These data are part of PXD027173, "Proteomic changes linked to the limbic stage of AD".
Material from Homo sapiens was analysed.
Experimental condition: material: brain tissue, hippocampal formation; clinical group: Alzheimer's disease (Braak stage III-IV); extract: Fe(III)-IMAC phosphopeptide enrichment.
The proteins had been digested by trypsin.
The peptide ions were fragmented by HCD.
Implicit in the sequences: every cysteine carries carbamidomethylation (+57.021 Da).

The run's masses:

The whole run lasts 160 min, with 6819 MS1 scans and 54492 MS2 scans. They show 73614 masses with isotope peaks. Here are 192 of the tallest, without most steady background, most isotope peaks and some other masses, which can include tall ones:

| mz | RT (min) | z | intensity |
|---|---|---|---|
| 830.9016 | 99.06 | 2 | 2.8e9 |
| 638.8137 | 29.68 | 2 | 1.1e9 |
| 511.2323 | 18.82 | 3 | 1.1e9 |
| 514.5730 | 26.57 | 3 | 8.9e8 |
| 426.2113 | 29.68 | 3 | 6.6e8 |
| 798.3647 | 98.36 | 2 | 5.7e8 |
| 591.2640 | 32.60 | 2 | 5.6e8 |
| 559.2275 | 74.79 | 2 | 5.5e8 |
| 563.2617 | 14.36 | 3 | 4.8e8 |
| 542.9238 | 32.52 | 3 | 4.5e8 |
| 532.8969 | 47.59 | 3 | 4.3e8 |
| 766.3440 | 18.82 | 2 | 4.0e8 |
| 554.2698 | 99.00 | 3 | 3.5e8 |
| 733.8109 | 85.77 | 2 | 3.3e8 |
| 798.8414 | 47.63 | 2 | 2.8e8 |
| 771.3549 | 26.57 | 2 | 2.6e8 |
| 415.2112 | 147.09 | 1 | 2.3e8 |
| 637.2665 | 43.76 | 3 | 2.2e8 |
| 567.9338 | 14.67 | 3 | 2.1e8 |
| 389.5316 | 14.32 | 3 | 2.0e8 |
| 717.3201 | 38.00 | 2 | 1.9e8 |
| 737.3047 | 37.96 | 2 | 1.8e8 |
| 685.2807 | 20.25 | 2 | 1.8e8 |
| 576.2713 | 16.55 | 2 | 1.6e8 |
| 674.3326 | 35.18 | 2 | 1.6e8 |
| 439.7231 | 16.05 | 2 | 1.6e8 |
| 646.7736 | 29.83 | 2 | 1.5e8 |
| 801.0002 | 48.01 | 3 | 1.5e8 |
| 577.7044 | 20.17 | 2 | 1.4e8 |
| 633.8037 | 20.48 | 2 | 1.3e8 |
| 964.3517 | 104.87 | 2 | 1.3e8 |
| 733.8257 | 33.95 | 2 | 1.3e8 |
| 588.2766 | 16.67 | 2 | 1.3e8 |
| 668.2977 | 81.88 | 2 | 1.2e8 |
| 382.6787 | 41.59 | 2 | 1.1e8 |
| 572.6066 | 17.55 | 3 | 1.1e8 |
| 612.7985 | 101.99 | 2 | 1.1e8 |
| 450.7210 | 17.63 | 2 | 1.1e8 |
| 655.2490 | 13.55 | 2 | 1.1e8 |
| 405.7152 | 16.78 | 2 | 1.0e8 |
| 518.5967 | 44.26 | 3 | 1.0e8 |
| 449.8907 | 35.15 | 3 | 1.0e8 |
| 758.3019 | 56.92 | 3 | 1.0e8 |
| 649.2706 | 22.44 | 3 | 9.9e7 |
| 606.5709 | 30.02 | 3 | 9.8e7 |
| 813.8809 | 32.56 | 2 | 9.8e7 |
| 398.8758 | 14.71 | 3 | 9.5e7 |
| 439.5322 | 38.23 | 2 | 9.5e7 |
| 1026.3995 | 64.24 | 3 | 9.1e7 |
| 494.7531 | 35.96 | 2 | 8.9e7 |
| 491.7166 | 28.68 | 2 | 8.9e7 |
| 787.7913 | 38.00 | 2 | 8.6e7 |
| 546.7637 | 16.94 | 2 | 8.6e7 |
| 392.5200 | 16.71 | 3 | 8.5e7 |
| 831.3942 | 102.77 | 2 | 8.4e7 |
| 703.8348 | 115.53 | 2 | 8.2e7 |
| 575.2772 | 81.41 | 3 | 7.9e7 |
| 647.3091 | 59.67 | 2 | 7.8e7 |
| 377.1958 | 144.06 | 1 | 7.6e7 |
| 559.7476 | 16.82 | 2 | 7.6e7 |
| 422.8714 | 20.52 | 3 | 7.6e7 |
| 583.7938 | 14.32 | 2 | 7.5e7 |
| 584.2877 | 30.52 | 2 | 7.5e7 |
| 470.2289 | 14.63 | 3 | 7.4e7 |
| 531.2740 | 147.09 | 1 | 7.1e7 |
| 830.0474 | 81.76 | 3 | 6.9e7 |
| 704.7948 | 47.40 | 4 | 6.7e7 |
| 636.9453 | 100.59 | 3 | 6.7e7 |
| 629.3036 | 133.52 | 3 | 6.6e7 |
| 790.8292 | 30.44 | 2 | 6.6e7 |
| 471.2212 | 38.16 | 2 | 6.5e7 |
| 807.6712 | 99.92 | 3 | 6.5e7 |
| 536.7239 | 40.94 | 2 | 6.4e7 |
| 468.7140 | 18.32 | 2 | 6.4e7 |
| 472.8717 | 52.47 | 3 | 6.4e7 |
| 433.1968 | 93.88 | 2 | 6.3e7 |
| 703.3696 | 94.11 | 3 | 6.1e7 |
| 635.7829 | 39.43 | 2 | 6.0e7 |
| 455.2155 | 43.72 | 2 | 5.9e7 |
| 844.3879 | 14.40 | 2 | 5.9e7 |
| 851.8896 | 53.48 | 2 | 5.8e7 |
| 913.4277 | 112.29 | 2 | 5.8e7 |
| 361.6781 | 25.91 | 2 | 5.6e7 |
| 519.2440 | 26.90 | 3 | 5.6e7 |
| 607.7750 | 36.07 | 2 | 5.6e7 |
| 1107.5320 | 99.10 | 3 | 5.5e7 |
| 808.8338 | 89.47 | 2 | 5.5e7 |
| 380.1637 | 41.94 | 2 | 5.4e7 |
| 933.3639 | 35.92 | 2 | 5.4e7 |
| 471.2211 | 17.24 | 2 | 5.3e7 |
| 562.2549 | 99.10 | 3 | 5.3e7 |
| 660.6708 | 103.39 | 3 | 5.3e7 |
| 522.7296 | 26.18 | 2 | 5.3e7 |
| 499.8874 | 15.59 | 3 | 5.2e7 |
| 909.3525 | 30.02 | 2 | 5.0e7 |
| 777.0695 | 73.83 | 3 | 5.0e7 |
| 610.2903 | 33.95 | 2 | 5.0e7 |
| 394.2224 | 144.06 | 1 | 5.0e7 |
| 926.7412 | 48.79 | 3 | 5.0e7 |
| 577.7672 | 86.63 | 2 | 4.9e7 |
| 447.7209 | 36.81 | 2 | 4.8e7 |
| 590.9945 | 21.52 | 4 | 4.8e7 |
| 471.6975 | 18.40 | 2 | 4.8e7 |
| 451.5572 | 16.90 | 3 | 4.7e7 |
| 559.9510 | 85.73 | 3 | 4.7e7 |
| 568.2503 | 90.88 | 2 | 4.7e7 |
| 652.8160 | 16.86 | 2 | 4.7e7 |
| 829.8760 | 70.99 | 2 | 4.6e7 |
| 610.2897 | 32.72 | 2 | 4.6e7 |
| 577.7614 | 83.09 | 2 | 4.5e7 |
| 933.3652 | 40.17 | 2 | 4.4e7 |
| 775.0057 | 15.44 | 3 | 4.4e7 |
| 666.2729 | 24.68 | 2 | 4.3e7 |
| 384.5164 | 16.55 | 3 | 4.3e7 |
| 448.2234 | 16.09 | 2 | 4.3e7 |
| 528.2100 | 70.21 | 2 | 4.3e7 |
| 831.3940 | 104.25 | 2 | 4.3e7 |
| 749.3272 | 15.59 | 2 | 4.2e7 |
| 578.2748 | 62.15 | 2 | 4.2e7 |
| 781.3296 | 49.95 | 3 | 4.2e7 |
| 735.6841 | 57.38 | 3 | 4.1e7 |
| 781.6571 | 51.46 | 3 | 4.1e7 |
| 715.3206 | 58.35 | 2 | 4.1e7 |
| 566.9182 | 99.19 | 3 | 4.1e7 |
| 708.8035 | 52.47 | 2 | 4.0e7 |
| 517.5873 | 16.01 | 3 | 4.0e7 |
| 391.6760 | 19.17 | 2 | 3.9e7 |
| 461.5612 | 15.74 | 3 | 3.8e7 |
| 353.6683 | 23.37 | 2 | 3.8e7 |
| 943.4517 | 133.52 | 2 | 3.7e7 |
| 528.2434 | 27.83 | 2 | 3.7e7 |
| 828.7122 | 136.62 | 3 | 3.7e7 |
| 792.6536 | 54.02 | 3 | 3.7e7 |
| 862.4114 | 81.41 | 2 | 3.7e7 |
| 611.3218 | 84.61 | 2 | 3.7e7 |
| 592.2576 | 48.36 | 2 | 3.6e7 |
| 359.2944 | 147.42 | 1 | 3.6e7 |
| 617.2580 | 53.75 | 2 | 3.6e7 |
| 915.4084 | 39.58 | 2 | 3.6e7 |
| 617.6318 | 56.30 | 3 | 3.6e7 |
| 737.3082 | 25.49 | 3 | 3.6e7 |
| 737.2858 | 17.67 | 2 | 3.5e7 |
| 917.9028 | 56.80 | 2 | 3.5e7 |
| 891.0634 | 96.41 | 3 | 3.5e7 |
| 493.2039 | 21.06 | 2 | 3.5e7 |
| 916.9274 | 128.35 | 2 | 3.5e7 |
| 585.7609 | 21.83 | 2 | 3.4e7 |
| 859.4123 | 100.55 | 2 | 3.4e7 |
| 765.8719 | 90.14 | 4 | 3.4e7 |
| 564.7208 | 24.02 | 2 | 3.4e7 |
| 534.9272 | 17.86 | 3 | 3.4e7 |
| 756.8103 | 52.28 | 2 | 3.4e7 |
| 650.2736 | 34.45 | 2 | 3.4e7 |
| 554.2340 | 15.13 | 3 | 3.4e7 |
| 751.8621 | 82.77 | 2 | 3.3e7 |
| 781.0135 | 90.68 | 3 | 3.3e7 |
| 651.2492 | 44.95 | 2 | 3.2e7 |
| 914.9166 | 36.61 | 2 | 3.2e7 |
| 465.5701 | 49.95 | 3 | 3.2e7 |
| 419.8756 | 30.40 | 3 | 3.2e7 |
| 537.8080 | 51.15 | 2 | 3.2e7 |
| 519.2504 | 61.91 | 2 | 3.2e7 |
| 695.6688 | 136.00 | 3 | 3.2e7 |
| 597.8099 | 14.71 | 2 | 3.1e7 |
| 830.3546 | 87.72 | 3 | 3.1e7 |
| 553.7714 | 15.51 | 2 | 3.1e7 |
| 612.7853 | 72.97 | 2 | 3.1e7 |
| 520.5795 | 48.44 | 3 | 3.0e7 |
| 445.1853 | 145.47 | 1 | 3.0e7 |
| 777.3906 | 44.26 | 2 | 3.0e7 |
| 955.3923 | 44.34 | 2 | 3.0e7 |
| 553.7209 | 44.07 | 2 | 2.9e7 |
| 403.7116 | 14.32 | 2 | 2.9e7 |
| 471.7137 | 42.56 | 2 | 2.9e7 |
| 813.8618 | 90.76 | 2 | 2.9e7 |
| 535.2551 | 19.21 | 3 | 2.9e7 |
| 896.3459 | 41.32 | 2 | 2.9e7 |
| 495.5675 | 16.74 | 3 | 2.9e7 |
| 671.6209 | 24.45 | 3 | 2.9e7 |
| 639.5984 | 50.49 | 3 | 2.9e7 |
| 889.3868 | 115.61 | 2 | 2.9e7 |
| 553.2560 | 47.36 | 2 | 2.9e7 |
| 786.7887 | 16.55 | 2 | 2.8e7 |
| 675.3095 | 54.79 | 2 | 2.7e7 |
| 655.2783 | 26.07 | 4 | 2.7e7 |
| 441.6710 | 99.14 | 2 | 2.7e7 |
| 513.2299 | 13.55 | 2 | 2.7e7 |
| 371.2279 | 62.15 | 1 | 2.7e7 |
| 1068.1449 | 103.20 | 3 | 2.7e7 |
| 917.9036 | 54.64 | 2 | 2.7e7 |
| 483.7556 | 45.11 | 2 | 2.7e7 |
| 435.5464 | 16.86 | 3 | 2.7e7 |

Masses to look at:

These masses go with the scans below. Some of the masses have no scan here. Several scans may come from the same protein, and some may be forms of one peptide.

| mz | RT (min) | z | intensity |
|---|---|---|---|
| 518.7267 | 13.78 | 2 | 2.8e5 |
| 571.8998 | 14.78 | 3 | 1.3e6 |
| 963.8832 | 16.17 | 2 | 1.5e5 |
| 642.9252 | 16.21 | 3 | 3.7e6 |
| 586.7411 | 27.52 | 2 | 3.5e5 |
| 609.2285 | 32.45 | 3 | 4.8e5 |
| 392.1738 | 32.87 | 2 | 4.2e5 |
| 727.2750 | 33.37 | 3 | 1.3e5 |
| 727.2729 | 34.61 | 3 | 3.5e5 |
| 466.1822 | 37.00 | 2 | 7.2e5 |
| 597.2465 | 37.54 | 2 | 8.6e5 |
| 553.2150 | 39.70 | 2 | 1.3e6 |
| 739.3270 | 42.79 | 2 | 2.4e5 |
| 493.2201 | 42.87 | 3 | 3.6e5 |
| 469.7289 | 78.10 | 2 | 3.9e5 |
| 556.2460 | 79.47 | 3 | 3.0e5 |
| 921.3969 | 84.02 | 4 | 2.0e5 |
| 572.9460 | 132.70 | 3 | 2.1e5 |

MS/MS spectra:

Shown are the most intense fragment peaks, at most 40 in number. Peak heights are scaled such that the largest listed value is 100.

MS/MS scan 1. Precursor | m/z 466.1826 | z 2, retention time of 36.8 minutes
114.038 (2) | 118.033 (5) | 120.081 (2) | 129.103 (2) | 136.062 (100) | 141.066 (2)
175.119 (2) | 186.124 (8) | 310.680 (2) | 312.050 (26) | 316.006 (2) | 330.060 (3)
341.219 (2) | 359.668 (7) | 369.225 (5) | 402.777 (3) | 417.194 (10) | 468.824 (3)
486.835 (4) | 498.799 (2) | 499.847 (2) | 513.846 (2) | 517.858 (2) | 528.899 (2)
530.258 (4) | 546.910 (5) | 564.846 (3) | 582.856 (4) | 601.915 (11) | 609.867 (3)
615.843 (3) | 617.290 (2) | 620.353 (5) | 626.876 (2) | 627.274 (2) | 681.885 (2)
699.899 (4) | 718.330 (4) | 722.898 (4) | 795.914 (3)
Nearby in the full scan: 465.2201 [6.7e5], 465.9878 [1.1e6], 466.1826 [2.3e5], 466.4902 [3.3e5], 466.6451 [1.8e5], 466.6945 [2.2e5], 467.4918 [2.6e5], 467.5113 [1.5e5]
Candidate: S(+79.97)FSPEER
Assignment confidence: 0.85
Not ruled out: another sequence or form (prob. 0.15)
Protein: Tight junction protein 2 (TJP2, Q9UDY2)
Matched peaks:
* 175.119 = y1
* 530.258 = y4
* 617.290 = y5
* 417.194 = parent-H3PO4++
* 120.081 = imm F

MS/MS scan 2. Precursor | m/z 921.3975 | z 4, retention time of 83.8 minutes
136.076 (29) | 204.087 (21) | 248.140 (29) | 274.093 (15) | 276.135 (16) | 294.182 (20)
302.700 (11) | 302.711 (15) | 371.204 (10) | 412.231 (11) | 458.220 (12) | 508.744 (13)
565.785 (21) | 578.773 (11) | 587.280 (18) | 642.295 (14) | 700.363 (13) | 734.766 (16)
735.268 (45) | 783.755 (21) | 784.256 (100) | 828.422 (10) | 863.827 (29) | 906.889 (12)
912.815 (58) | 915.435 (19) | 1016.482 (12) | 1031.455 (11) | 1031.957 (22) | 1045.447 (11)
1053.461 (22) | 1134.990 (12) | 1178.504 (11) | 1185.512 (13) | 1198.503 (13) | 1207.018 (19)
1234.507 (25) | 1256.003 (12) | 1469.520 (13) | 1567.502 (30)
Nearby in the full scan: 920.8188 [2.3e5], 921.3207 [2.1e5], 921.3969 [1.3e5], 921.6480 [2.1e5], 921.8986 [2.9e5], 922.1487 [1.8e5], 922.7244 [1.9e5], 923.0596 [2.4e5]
Candidate: APSRPYQDTRGS(+79.97)YGSDAEEEEYRQ(+0.98)QLSEHSK picked at isotope +1
Assignment confidence: 0.20
Not ruled out: APSRPYQDTRGSYGS(+79.97)DAEEEEYRQQLSEHSK picked at isotope +2 (prob. 0.15); APSRPYQDTRGS(+79.97)YGSDAEEEEYRQQLSEHSK picked at isotope +2 (prob. 0.15); APSRPYQDTRGS(+79.97)YGSDAEEEEYRQQ(+0.98)LSEHSK picked at isotope +1 (prob. 0.05); another sequence or form (prob. 0.45)
Protein: Tight junction protein 2 (TJP2, Q9UDY2), if the peptide is right
Matched peaks under the best match:
* 371.204 = y3
* 587.280 = y5
* 700.363 = y6
* 828.422 = y7
* 412.231 = b4
* 915.435 = b8
* 458.220 = b8++
* 1016.482 = b9
* 508.744 = b9++
* 1134.990 = y19-NH3++
* 136.076 = imm Y

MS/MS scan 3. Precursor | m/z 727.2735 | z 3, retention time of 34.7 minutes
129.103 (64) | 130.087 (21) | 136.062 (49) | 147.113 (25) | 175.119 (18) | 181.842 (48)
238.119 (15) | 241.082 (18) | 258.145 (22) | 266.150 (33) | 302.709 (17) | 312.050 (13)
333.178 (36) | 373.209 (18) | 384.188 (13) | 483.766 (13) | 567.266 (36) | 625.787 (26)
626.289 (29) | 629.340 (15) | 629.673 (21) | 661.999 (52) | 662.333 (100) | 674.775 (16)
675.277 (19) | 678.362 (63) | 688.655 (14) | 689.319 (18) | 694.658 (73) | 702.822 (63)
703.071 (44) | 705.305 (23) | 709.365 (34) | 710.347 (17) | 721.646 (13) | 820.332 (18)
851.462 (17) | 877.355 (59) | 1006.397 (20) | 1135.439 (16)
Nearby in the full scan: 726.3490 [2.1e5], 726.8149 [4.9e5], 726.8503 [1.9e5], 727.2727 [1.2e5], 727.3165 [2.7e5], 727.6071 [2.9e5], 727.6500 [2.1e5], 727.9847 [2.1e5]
Candidate: TGVTS(+79.97)TSDSEEEGDDQEGEK
Assignment confidence: 0.25
Not ruled out: TGVTSTS(+79.97)DSEEEGDDQEGEK (prob. 0.20); TGVTSTSDS(+79.97)EEEGDDQEGEK (prob. 0.15); TGVTST(+79.97)SDSEEEGDDQEGEK (prob. 0.10); another sequence or form (prob. 0.30)
Localization is not certain.
Protein: PC4 and SFRS1-interacting protein (PSIP1, O75475), if the peptide is right
Matched peaks under the best match:
* 147.113 = y1
* 333.178 = y3
* 705.305 = y6
* 820.332 = y7
* 877.355 = y8
* 1006.397 = y9
* 1135.439 = y10
* 258.145 = b3
* 129.103 = y1-H2O
* 130.087 = y1-NH3

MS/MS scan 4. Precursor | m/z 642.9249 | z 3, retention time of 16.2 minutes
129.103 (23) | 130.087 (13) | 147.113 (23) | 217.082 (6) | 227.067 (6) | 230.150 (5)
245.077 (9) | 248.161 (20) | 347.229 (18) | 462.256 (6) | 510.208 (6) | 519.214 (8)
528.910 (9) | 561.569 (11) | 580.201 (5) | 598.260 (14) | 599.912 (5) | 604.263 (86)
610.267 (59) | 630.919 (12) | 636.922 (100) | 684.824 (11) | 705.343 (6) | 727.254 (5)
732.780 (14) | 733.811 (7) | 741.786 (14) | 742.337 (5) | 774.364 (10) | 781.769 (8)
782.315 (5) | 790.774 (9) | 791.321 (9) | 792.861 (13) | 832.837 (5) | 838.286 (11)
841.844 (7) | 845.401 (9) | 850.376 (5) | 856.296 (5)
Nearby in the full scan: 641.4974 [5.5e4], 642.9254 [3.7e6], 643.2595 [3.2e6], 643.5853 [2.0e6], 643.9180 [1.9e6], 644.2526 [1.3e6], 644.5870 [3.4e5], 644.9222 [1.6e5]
Candidate: EDTDHEEKAS(+79.97)NEDVTK
Assignment confidence: 0.99
Protein: PC4 and SFRS1-interacting protein (PSIP1, O75475)
Matched peaks:
* 147.113 = y1
* 248.161 = y2
* 347.229 = y3
* 462.256 = y4
* 705.343 = y6
* 733.811 = y12++
* 791.321 = y13++
* 841.844 = y14++
* 561.569 = y14+++
* 599.912 = y15+++
* 245.077 = b2
* 727.254 = b6
* 856.296 = b7
* 790.774 = b13++
* 129.103 = y1-H2O
* 130.087 = y1-NH3
* 230.150 = y2-H2O
* 774.364 = y7-H3PO4
* 845.401 = y8-H3PO4
* 684.824 = y12-H3PO4++
* 742.337 = y13-H3PO4++
* 782.315 = y13-H2O++
* 792.861 = y14-H3PO4++
* 832.837 = y14-H2O++
* 850.376 = y15-H3PO4++
* 227.067 = b2-H2O
* 580.201 = b5-H2O
* 838.286 = b7-H2O
* 519.214 = b9-H2O++
* 741.786 = b13-H3PO4++
* 781.769 = b13-H2O++
* 217.082 = a2
* 610.267 = parent-H3PO4+++
* 636.922 = parent-H2O+++

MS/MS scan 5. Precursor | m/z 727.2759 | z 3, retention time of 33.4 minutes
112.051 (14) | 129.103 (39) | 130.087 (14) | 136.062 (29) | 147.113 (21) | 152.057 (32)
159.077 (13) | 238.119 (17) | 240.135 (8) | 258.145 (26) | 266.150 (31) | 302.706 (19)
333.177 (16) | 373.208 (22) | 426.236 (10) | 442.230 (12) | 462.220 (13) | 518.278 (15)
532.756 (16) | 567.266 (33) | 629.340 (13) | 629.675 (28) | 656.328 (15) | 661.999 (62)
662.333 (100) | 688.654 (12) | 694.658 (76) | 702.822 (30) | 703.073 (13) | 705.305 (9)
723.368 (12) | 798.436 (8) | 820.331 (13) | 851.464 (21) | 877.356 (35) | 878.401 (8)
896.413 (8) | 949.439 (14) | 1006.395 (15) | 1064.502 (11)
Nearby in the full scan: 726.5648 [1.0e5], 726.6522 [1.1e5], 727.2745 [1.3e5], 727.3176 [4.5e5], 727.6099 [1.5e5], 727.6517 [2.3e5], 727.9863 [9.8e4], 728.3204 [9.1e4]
Candidate: TGVTSTSDS(+79.97)EEEGDDQEGEK
Assignment confidence: 0.25
Not ruled out: TGVTSTS(+79.97)DSEEEGDDQEGEK (prob. 0.25); TGVTS(+79.97)TSDSEEEGDDQEGEK (prob. 0.20); TGVTST(+79.97)SDSEEEGDDQEGEK (prob. 0.10); another sequence or form (prob. 0.20)
Localization is not certain.
Protein: PC4 and SFRS1-interacting protein (PSIP1, O75475), if the peptide is right
Matched peaks under the best match:
* 147.113 = y1
* 333.177 = y3
* 462.220 = y4
* 705.305 = y6
* 820.331 = y7
* 877.356 = y8
* 1006.395 = y9
* 159.077 = b2
* 258.145 = b3
* 129.103 = y1-H2O
* 130.087 = y1-NH3
* 240.135 = b3-H2O

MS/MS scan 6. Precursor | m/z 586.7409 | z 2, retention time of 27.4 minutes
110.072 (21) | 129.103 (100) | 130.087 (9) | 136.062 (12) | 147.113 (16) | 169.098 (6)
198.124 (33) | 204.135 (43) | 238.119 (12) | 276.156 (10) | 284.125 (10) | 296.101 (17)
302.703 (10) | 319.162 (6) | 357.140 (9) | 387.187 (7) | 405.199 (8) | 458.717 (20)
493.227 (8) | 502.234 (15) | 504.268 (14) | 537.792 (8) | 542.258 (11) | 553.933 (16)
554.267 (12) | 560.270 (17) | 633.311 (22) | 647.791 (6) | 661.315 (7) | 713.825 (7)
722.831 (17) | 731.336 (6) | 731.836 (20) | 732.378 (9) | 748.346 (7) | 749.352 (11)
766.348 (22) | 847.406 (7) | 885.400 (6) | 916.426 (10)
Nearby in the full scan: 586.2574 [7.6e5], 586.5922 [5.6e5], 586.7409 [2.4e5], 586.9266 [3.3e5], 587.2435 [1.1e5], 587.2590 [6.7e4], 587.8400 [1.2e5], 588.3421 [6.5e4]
Candidate: ASS(+79.97)DVEVEEK
Assignment confidence: 0.90
Not ruled out: AS(+79.97)SDVEVEEK (prob. 0.05)
Localization is not certain.
Protein: PC4 and SFRS1-interacting protein (PSIP1, O75475)
Matched peaks under the best match:
* 147.113 = y1
* 276.156 = y2
* 405.199 = y3
* 504.268 = y4
* 633.311 = y5
* 732.378 = y6
* 847.406 = y7
* 129.103 = y1-H2O
* 130.087 = y1-NH3
* 387.187 = y3-H2O
* 916.426 = y8-H3PO4
* 458.717 = y8-H3PO4++
* 502.234 = y9-H3PO4++

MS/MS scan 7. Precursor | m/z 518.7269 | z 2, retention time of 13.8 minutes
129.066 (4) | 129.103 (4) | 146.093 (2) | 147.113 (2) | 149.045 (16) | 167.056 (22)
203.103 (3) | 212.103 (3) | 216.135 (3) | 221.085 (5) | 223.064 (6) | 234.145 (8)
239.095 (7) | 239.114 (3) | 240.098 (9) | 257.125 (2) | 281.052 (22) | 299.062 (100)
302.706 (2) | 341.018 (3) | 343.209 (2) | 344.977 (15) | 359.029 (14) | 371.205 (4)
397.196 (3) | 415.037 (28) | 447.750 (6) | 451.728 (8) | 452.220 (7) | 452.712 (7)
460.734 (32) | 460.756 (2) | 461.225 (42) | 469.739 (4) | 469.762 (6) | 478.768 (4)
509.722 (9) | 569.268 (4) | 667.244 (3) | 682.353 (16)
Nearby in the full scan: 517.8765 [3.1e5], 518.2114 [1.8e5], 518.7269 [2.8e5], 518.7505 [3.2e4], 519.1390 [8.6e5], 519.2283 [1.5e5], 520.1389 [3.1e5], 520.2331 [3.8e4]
Candidate: QQLS(+79.97)EHSK
Assignment confidence: 0.99
Protein: Tight junction protein 2 (TJP2, Q9UDY2)
Matched peaks:
* 147.113 = y1
* 234.145 = y2
* 371.205 = y3
* 667.244 = y5
* 257.125 = b2
* 129.103 = y1-H2O
* 216.135 = y2-H2O
* 569.268 = y5-H3PO4
* 682.353 = y6-H3PO4
* 239.114 = b2-H2O
* 240.098 = b2-NH3
* 469.739 = parent-H3PO4++
* 509.722 = parent-H2O++

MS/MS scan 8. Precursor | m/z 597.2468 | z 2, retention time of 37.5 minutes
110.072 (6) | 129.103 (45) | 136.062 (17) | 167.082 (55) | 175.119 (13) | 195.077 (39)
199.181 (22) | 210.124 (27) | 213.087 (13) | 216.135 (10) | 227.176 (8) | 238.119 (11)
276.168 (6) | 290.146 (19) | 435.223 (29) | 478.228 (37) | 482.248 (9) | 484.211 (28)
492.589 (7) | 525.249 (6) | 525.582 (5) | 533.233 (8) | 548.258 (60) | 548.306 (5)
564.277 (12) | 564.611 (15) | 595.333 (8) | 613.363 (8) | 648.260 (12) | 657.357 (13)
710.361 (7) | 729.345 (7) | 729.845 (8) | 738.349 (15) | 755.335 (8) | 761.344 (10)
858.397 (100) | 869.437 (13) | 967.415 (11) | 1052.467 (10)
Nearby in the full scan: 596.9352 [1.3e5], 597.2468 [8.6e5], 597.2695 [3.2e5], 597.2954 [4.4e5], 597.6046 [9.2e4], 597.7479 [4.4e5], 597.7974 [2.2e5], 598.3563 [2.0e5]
Candidate: AS(+79.97)PPLDQDDR
Assignment confidence: 0.99
Protein: Tight junction protein 2 (TJP2, Q9UDY2)
Matched peaks:
* 175.119 = y1
* 290.146 = y2
* 533.233 = y4
* 648.260 = y5
* 761.344 = y6
* 858.397 = y7
* 478.228 = y8++
* 238.119 = b3-H3PO4
* 548.258 = parent-H3PO4++

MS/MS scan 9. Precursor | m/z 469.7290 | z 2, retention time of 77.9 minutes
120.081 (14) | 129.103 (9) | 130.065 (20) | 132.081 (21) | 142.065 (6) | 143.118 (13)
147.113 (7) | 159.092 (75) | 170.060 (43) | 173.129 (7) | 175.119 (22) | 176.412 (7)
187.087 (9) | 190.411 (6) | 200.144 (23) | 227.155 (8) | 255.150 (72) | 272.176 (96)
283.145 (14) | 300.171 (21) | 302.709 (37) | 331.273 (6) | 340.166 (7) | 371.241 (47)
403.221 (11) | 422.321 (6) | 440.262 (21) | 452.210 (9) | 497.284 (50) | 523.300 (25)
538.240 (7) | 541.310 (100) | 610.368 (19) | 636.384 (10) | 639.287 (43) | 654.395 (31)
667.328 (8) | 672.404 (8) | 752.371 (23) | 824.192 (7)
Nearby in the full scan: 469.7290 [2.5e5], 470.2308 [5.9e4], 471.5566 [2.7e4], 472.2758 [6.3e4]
Candidate: WLTS(+79.97)PVR
Assignment confidence: 0.99
Protein: Triple functional domain protein (TRIO, O75962) (or a close relative)
Matched peaks:
* 175.119 = y1
* 371.241 = y3
* 538.240 = y4
* 639.287 = y5
* 752.371 = y6
* 300.171 = b2
* 440.262 = y4-H3PO4
* 541.310 = y5-H3PO4
* 654.395 = y6-H3PO4
* 272.176 = a2
* 159.092 = imm W

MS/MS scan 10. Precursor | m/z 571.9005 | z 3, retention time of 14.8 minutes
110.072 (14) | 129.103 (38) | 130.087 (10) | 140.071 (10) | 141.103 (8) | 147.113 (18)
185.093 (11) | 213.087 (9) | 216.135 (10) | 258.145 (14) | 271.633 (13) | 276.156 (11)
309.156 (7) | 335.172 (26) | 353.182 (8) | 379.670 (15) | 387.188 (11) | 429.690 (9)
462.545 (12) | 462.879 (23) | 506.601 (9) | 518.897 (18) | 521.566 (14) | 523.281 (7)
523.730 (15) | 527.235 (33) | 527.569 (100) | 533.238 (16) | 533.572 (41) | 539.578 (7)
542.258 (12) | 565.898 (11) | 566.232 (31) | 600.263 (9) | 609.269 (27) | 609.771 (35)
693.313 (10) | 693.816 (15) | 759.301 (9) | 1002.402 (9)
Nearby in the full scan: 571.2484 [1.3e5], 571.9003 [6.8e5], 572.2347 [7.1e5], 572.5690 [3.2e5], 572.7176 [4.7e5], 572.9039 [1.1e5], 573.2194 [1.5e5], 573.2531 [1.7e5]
Candidate: ETSVS(+79.97)KEDTDHEEK
Assignment confidence: 0.50
Not ruled out: ETS(+79.97)VSKEDTDHEEK (prob. 0.45)
Localization is not certain.
Protein: PC4 and SFRS1-interacting protein (PSIP1, O75475)
Matched peaks under the best match:
* 147.113 = y1
* 276.156 = y2
* 542.258 = y4
* 271.633 = y4++
* 379.670 = y6++
* 1002.402 = y8
* 129.103 = y1-H2O
* 130.087 = y1-NH3
* 258.145 = y2-H2O
* 387.188 = y3-H2O
* 600.263 = y10-H3PO4++
* 693.313 = y12-H3PO4++
* 213.087 = b2-H2O
* 565.898 = parent-H2O+++
* 110.072 = imm H
* 693.816 = y12-H3PO4++ isotope

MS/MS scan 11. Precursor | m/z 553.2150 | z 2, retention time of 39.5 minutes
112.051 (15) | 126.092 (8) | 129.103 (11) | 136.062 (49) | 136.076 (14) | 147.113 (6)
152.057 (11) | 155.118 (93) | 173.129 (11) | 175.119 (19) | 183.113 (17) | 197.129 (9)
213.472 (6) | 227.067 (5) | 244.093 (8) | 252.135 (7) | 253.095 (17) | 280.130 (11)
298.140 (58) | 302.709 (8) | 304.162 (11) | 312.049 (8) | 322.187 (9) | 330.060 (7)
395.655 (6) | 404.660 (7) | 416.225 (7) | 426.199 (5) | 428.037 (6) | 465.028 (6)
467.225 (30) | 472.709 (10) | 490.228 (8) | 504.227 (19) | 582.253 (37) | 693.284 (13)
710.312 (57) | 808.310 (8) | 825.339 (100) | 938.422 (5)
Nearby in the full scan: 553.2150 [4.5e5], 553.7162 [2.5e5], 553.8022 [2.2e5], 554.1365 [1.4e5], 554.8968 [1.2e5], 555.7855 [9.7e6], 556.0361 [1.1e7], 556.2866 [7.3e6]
Candidate: S(+79.97)IDQDYER
Assignment confidence: 0.99
Protein: Tight junction protein 2 (TJP2, Q9UDY2)
Matched peaks:
* 175.119 = y1
* 304.162 = y2
* 467.225 = y3
* 582.253 = y4
* 710.312 = y5
* 825.339 = y6
* 938.422 = y7
* 693.284 = y5-NH3
* 808.310 = y6-NH3
* 404.660 = y6-NH3++
* 183.113 = b2-H3PO4
* 298.140 = b3-H3PO4
* 426.199 = b4-H3PO4
* 253.095 = a2
* 504.227 = parent-H3PO4++
* 244.093 = int(DQ)
* 136.076 = imm Y

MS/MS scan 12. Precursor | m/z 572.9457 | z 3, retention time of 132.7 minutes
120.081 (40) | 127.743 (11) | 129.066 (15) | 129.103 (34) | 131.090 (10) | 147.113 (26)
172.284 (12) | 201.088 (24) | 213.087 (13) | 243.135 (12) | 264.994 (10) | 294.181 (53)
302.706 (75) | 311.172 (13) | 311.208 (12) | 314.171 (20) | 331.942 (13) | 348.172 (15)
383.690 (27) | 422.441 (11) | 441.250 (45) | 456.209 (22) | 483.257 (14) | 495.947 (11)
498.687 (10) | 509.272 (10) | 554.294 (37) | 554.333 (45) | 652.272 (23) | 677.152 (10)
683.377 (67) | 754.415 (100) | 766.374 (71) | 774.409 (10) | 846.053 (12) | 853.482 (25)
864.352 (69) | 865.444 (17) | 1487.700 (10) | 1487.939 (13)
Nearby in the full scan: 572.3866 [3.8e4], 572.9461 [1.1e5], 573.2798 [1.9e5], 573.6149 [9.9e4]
Candidate: AGS(+79.97)LKDPDVAELFFK
Assignment confidence: 0.99
Protein: Serine/threonine-protein kinase TAO2 (TAOK2, Q9UL54)
Matched peaks:
* 147.113 = y1
* 294.181 = y2
* 441.250 = y3
* 554.333 = y4
* 683.377 = y5
* 754.415 = y6
* 853.482 = y7
* 129.066 = b2
* 652.272 = b6
* 864.352 = b8
* 129.103 = y1-H2O
* 774.409 = y14-H3PO4++
* 311.172 = b4-H3PO4
* 554.294 = b6-H3PO4
* 766.374 = b8-H3PO4
* 383.690 = b8-H3PO4++
* 865.444 = b9-H3PO4
* 201.088 = int(AE)
* 213.087 = int(DP)
* 243.135 = int(EL)
* 314.171 = int(AEL)
* 456.209 = int(KDPD)
* 120.081 = imm F

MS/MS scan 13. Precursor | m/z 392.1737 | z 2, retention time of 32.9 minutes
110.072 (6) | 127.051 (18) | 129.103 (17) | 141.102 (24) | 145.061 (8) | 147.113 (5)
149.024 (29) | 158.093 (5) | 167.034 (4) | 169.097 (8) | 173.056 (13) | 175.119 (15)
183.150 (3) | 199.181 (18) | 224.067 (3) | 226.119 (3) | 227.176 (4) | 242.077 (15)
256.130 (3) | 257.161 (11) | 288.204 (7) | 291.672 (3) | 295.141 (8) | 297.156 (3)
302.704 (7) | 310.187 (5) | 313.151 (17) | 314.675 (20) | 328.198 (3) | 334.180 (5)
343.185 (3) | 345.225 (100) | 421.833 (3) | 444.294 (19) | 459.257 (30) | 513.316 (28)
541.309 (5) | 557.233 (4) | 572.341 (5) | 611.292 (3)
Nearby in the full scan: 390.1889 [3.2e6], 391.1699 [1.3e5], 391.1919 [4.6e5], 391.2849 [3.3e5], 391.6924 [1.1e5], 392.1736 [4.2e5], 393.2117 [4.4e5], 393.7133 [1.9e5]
Candidate: GDS(+79.97)VGLR
Assignment confidence: 0.99
Protein: Tight junction protein 2 (TJP2, Q9UDY2) (or a close relative)
Matched peaks:
* 175.119 = y1
* 288.204 = y2
* 345.225 = y3
* 444.294 = y4
* 611.292 = y5
* 173.056 = b2
* 158.093 = y1-NH3
* 328.198 = y3-NH3
* 513.316 = y5-H3PO4
* 257.161 = y5-H3PO4++
* 314.675 = y6-H3PO4++
* 242.077 = b3-H3PO4
* 145.061 = a2
* 343.185 = parent-H3PO4++

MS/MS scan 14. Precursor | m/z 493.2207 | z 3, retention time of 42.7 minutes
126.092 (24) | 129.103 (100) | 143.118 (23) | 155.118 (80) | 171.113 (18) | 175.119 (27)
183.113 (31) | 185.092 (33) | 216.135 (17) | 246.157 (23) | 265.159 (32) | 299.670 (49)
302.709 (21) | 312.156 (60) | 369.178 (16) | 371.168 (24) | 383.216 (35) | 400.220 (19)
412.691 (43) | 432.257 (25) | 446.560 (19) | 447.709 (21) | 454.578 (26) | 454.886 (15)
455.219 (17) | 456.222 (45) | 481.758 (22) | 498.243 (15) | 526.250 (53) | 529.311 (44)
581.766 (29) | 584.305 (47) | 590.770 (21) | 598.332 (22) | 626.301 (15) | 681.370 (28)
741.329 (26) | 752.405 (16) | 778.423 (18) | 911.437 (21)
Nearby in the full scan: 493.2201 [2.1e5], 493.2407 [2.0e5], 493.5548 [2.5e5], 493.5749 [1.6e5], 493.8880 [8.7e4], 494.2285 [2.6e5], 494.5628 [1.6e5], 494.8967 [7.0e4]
Candidate: S(+79.97)LERGLDQDHAR picked at isotope +1
Assignment confidence: 0.90
Protein: Tight junction protein 2 (TJP2, Q9UDY2)
Matched peaks:
* 175.119 = y1
* 246.157 = y2
* 383.216 = y3
* 498.243 = y4
* 626.301 = y5
* 741.329 = y6
* 371.168 = y6++
* 911.437 = y8
* 456.222 = y8++
* 447.709 = y8-NH3++
* 183.113 = b2-H3PO4
* 312.156 = b3-H3PO4

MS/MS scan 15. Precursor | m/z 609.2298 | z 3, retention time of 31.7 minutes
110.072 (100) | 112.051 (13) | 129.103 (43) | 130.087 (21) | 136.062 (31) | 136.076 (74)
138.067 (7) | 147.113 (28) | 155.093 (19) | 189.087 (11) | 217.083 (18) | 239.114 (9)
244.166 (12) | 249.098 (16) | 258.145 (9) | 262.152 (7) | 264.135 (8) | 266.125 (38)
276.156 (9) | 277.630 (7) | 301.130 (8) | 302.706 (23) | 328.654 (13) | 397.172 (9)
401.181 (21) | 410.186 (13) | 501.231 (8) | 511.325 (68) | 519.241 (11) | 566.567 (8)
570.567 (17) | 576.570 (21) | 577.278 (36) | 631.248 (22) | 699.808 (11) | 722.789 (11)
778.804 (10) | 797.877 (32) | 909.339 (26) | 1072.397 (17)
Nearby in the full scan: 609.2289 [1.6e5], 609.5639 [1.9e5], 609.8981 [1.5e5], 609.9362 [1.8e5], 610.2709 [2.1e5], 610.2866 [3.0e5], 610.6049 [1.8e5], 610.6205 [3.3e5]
Candidate: HQYSDYDYHS(+79.97)SSEK
Assignment confidence: 0.70
Not ruled out: HQYSDYDYHSS(+79.97)SEK (prob. 0.15); HQYSDYDYHSSS(+79.97)EK (prob. 0.10)
Localization is not certain.
Protein: Tight junction protein 2 (TJP2, Q9UDY2)
Matched peaks under the best match:
* 147.113 = y1
* 276.156 = y2
* 266.125 = b2
* 631.248 = b5
* 909.339 = b7
* 1072.397 = b8
* 129.103 = y1-H2O
* 130.087 = y1-NH3
* 258.145 = y2-H2O
* 519.241 = y5-H3PO4
* 328.654 = y6-H3PO4++
* 410.186 = y7-H3PO4++
* 249.098 = b2-NH3
* 576.570 = parent-H3PO4+++
* 189.087 = int(SE-CO)
* 217.083 = int(SE)
* 301.130 = int(YH)
* 110.072 = imm H
* 136.076 = imm Y

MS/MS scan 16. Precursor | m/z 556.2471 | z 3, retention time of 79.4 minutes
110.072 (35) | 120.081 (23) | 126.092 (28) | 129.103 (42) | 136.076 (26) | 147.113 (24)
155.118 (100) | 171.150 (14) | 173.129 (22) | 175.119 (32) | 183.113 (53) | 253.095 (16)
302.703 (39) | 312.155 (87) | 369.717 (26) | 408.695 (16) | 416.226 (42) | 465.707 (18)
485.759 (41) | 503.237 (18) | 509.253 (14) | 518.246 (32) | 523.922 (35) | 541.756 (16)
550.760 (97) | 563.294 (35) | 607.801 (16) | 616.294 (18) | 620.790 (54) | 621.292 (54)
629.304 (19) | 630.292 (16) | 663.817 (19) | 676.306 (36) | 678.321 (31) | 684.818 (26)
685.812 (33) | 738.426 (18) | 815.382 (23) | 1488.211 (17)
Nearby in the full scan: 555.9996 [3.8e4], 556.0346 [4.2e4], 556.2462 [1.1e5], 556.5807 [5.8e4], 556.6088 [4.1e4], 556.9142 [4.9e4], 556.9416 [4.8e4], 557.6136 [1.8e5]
Candidate: S(+79.97)LERGLDHDFGPSR picked at isotope +1
Assignment confidence: 0.90
Protein: Tight junction protein 2 (TJP2, Q9UDY2)
Matched peaks:
* 175.119 = y1
* 416.226 = y4
* 563.294 = y5
* 678.321 = y6
* 815.382 = y7
* 465.707 = y8++
* 550.760 = y10++
* 541.756 = y10-H2O++
* 684.818 = y12-NH3++
* 183.113 = b2-H3PO4
* 312.155 = b3-H3PO4
* 503.237 = b9-H3PO4++
* 253.095 = a2
* 110.072 = imm H
* 120.081 = imm F

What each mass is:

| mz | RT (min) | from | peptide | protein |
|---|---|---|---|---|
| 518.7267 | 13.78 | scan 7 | QQLS(+79.97)EHSK | TJP2 |
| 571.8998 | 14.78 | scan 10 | ETSVS(+79.97)KEDTDHEEK (site uncertain) | PSIP1 |
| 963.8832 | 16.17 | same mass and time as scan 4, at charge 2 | EDTDHEEKAS(+79.97)NEDVTK | PSIP1 |
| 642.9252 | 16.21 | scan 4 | EDTDHEEKAS(+79.97)NEDVTK | PSIP1 |
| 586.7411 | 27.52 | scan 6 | ASS(+79.97)DVEVEEK (site uncertain) | PSIP1 |
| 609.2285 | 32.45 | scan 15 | HQYSDYDYHS(+79.97)SSEK (site uncertain) | TJP2 |
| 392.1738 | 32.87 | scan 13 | GDS(+79.97)VGLR | TJP2 (or a close relative) |
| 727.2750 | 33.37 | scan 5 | TGVTSTSDS(+79.97)EEEGDDQEGEK (only a guess) | PSIP1, if the peptide is right |
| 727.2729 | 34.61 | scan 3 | TGVTS(+79.97)TSDSEEEGDDQEGEK (only a guess) | PSIP1, if the peptide is right |
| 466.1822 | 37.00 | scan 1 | S(+79.97)FSPEER | TJP2 |
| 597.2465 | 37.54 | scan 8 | AS(+79.97)PPLDQDDR | TJP2 |
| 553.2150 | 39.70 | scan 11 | S(+79.97)IDQDYER | TJP2 |
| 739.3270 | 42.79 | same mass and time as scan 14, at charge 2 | S(+79.97)LERGLDQDHAR picked at isotope +1 | TJP2 |
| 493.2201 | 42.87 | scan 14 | S(+79.97)LERGLDQDHAR picked at isotope +1 | TJP2 |
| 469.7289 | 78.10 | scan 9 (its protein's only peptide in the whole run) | WLTS(+79.97)PVR | TRIO (or a close relative) (rests on one peptide) |
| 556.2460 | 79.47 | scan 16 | S(+79.97)LERGLDHDFGPSR picked at isotope +1 | TJP2 |
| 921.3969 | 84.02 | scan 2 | APSRPYQDTRGS(+79.97)YGSDAEEEEYRQ(+0.98)QLSEHSK picked at isotope +1 (only a guess) | TJP2, if the peptide is right |
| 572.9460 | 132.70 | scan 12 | AGS(+79.97)LKDPDVAELFFK | TAOK2 |

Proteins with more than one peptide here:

- Scans 1, 7, 8, 11, 13, 14, 15 and 16: 8 peptides of Tight junction protein 2 (TJP2, Q9UDY2). These scans cover residues 129-138, 200-211, 220-233, 244-251, 413-419, 421-434, 518-524 and 1168-1175 of its 1190 residues. 1 of the peptides could also come from a close relative. Scan 2 may belong here too.
- Scans 4, 6 and 10: 3 peptides of PC4 and SFRS1-interacting protein (PSIP1, O75475). These scans cover residues 104-135 of its 530 residues. Scans 3 and 5 may belong here too.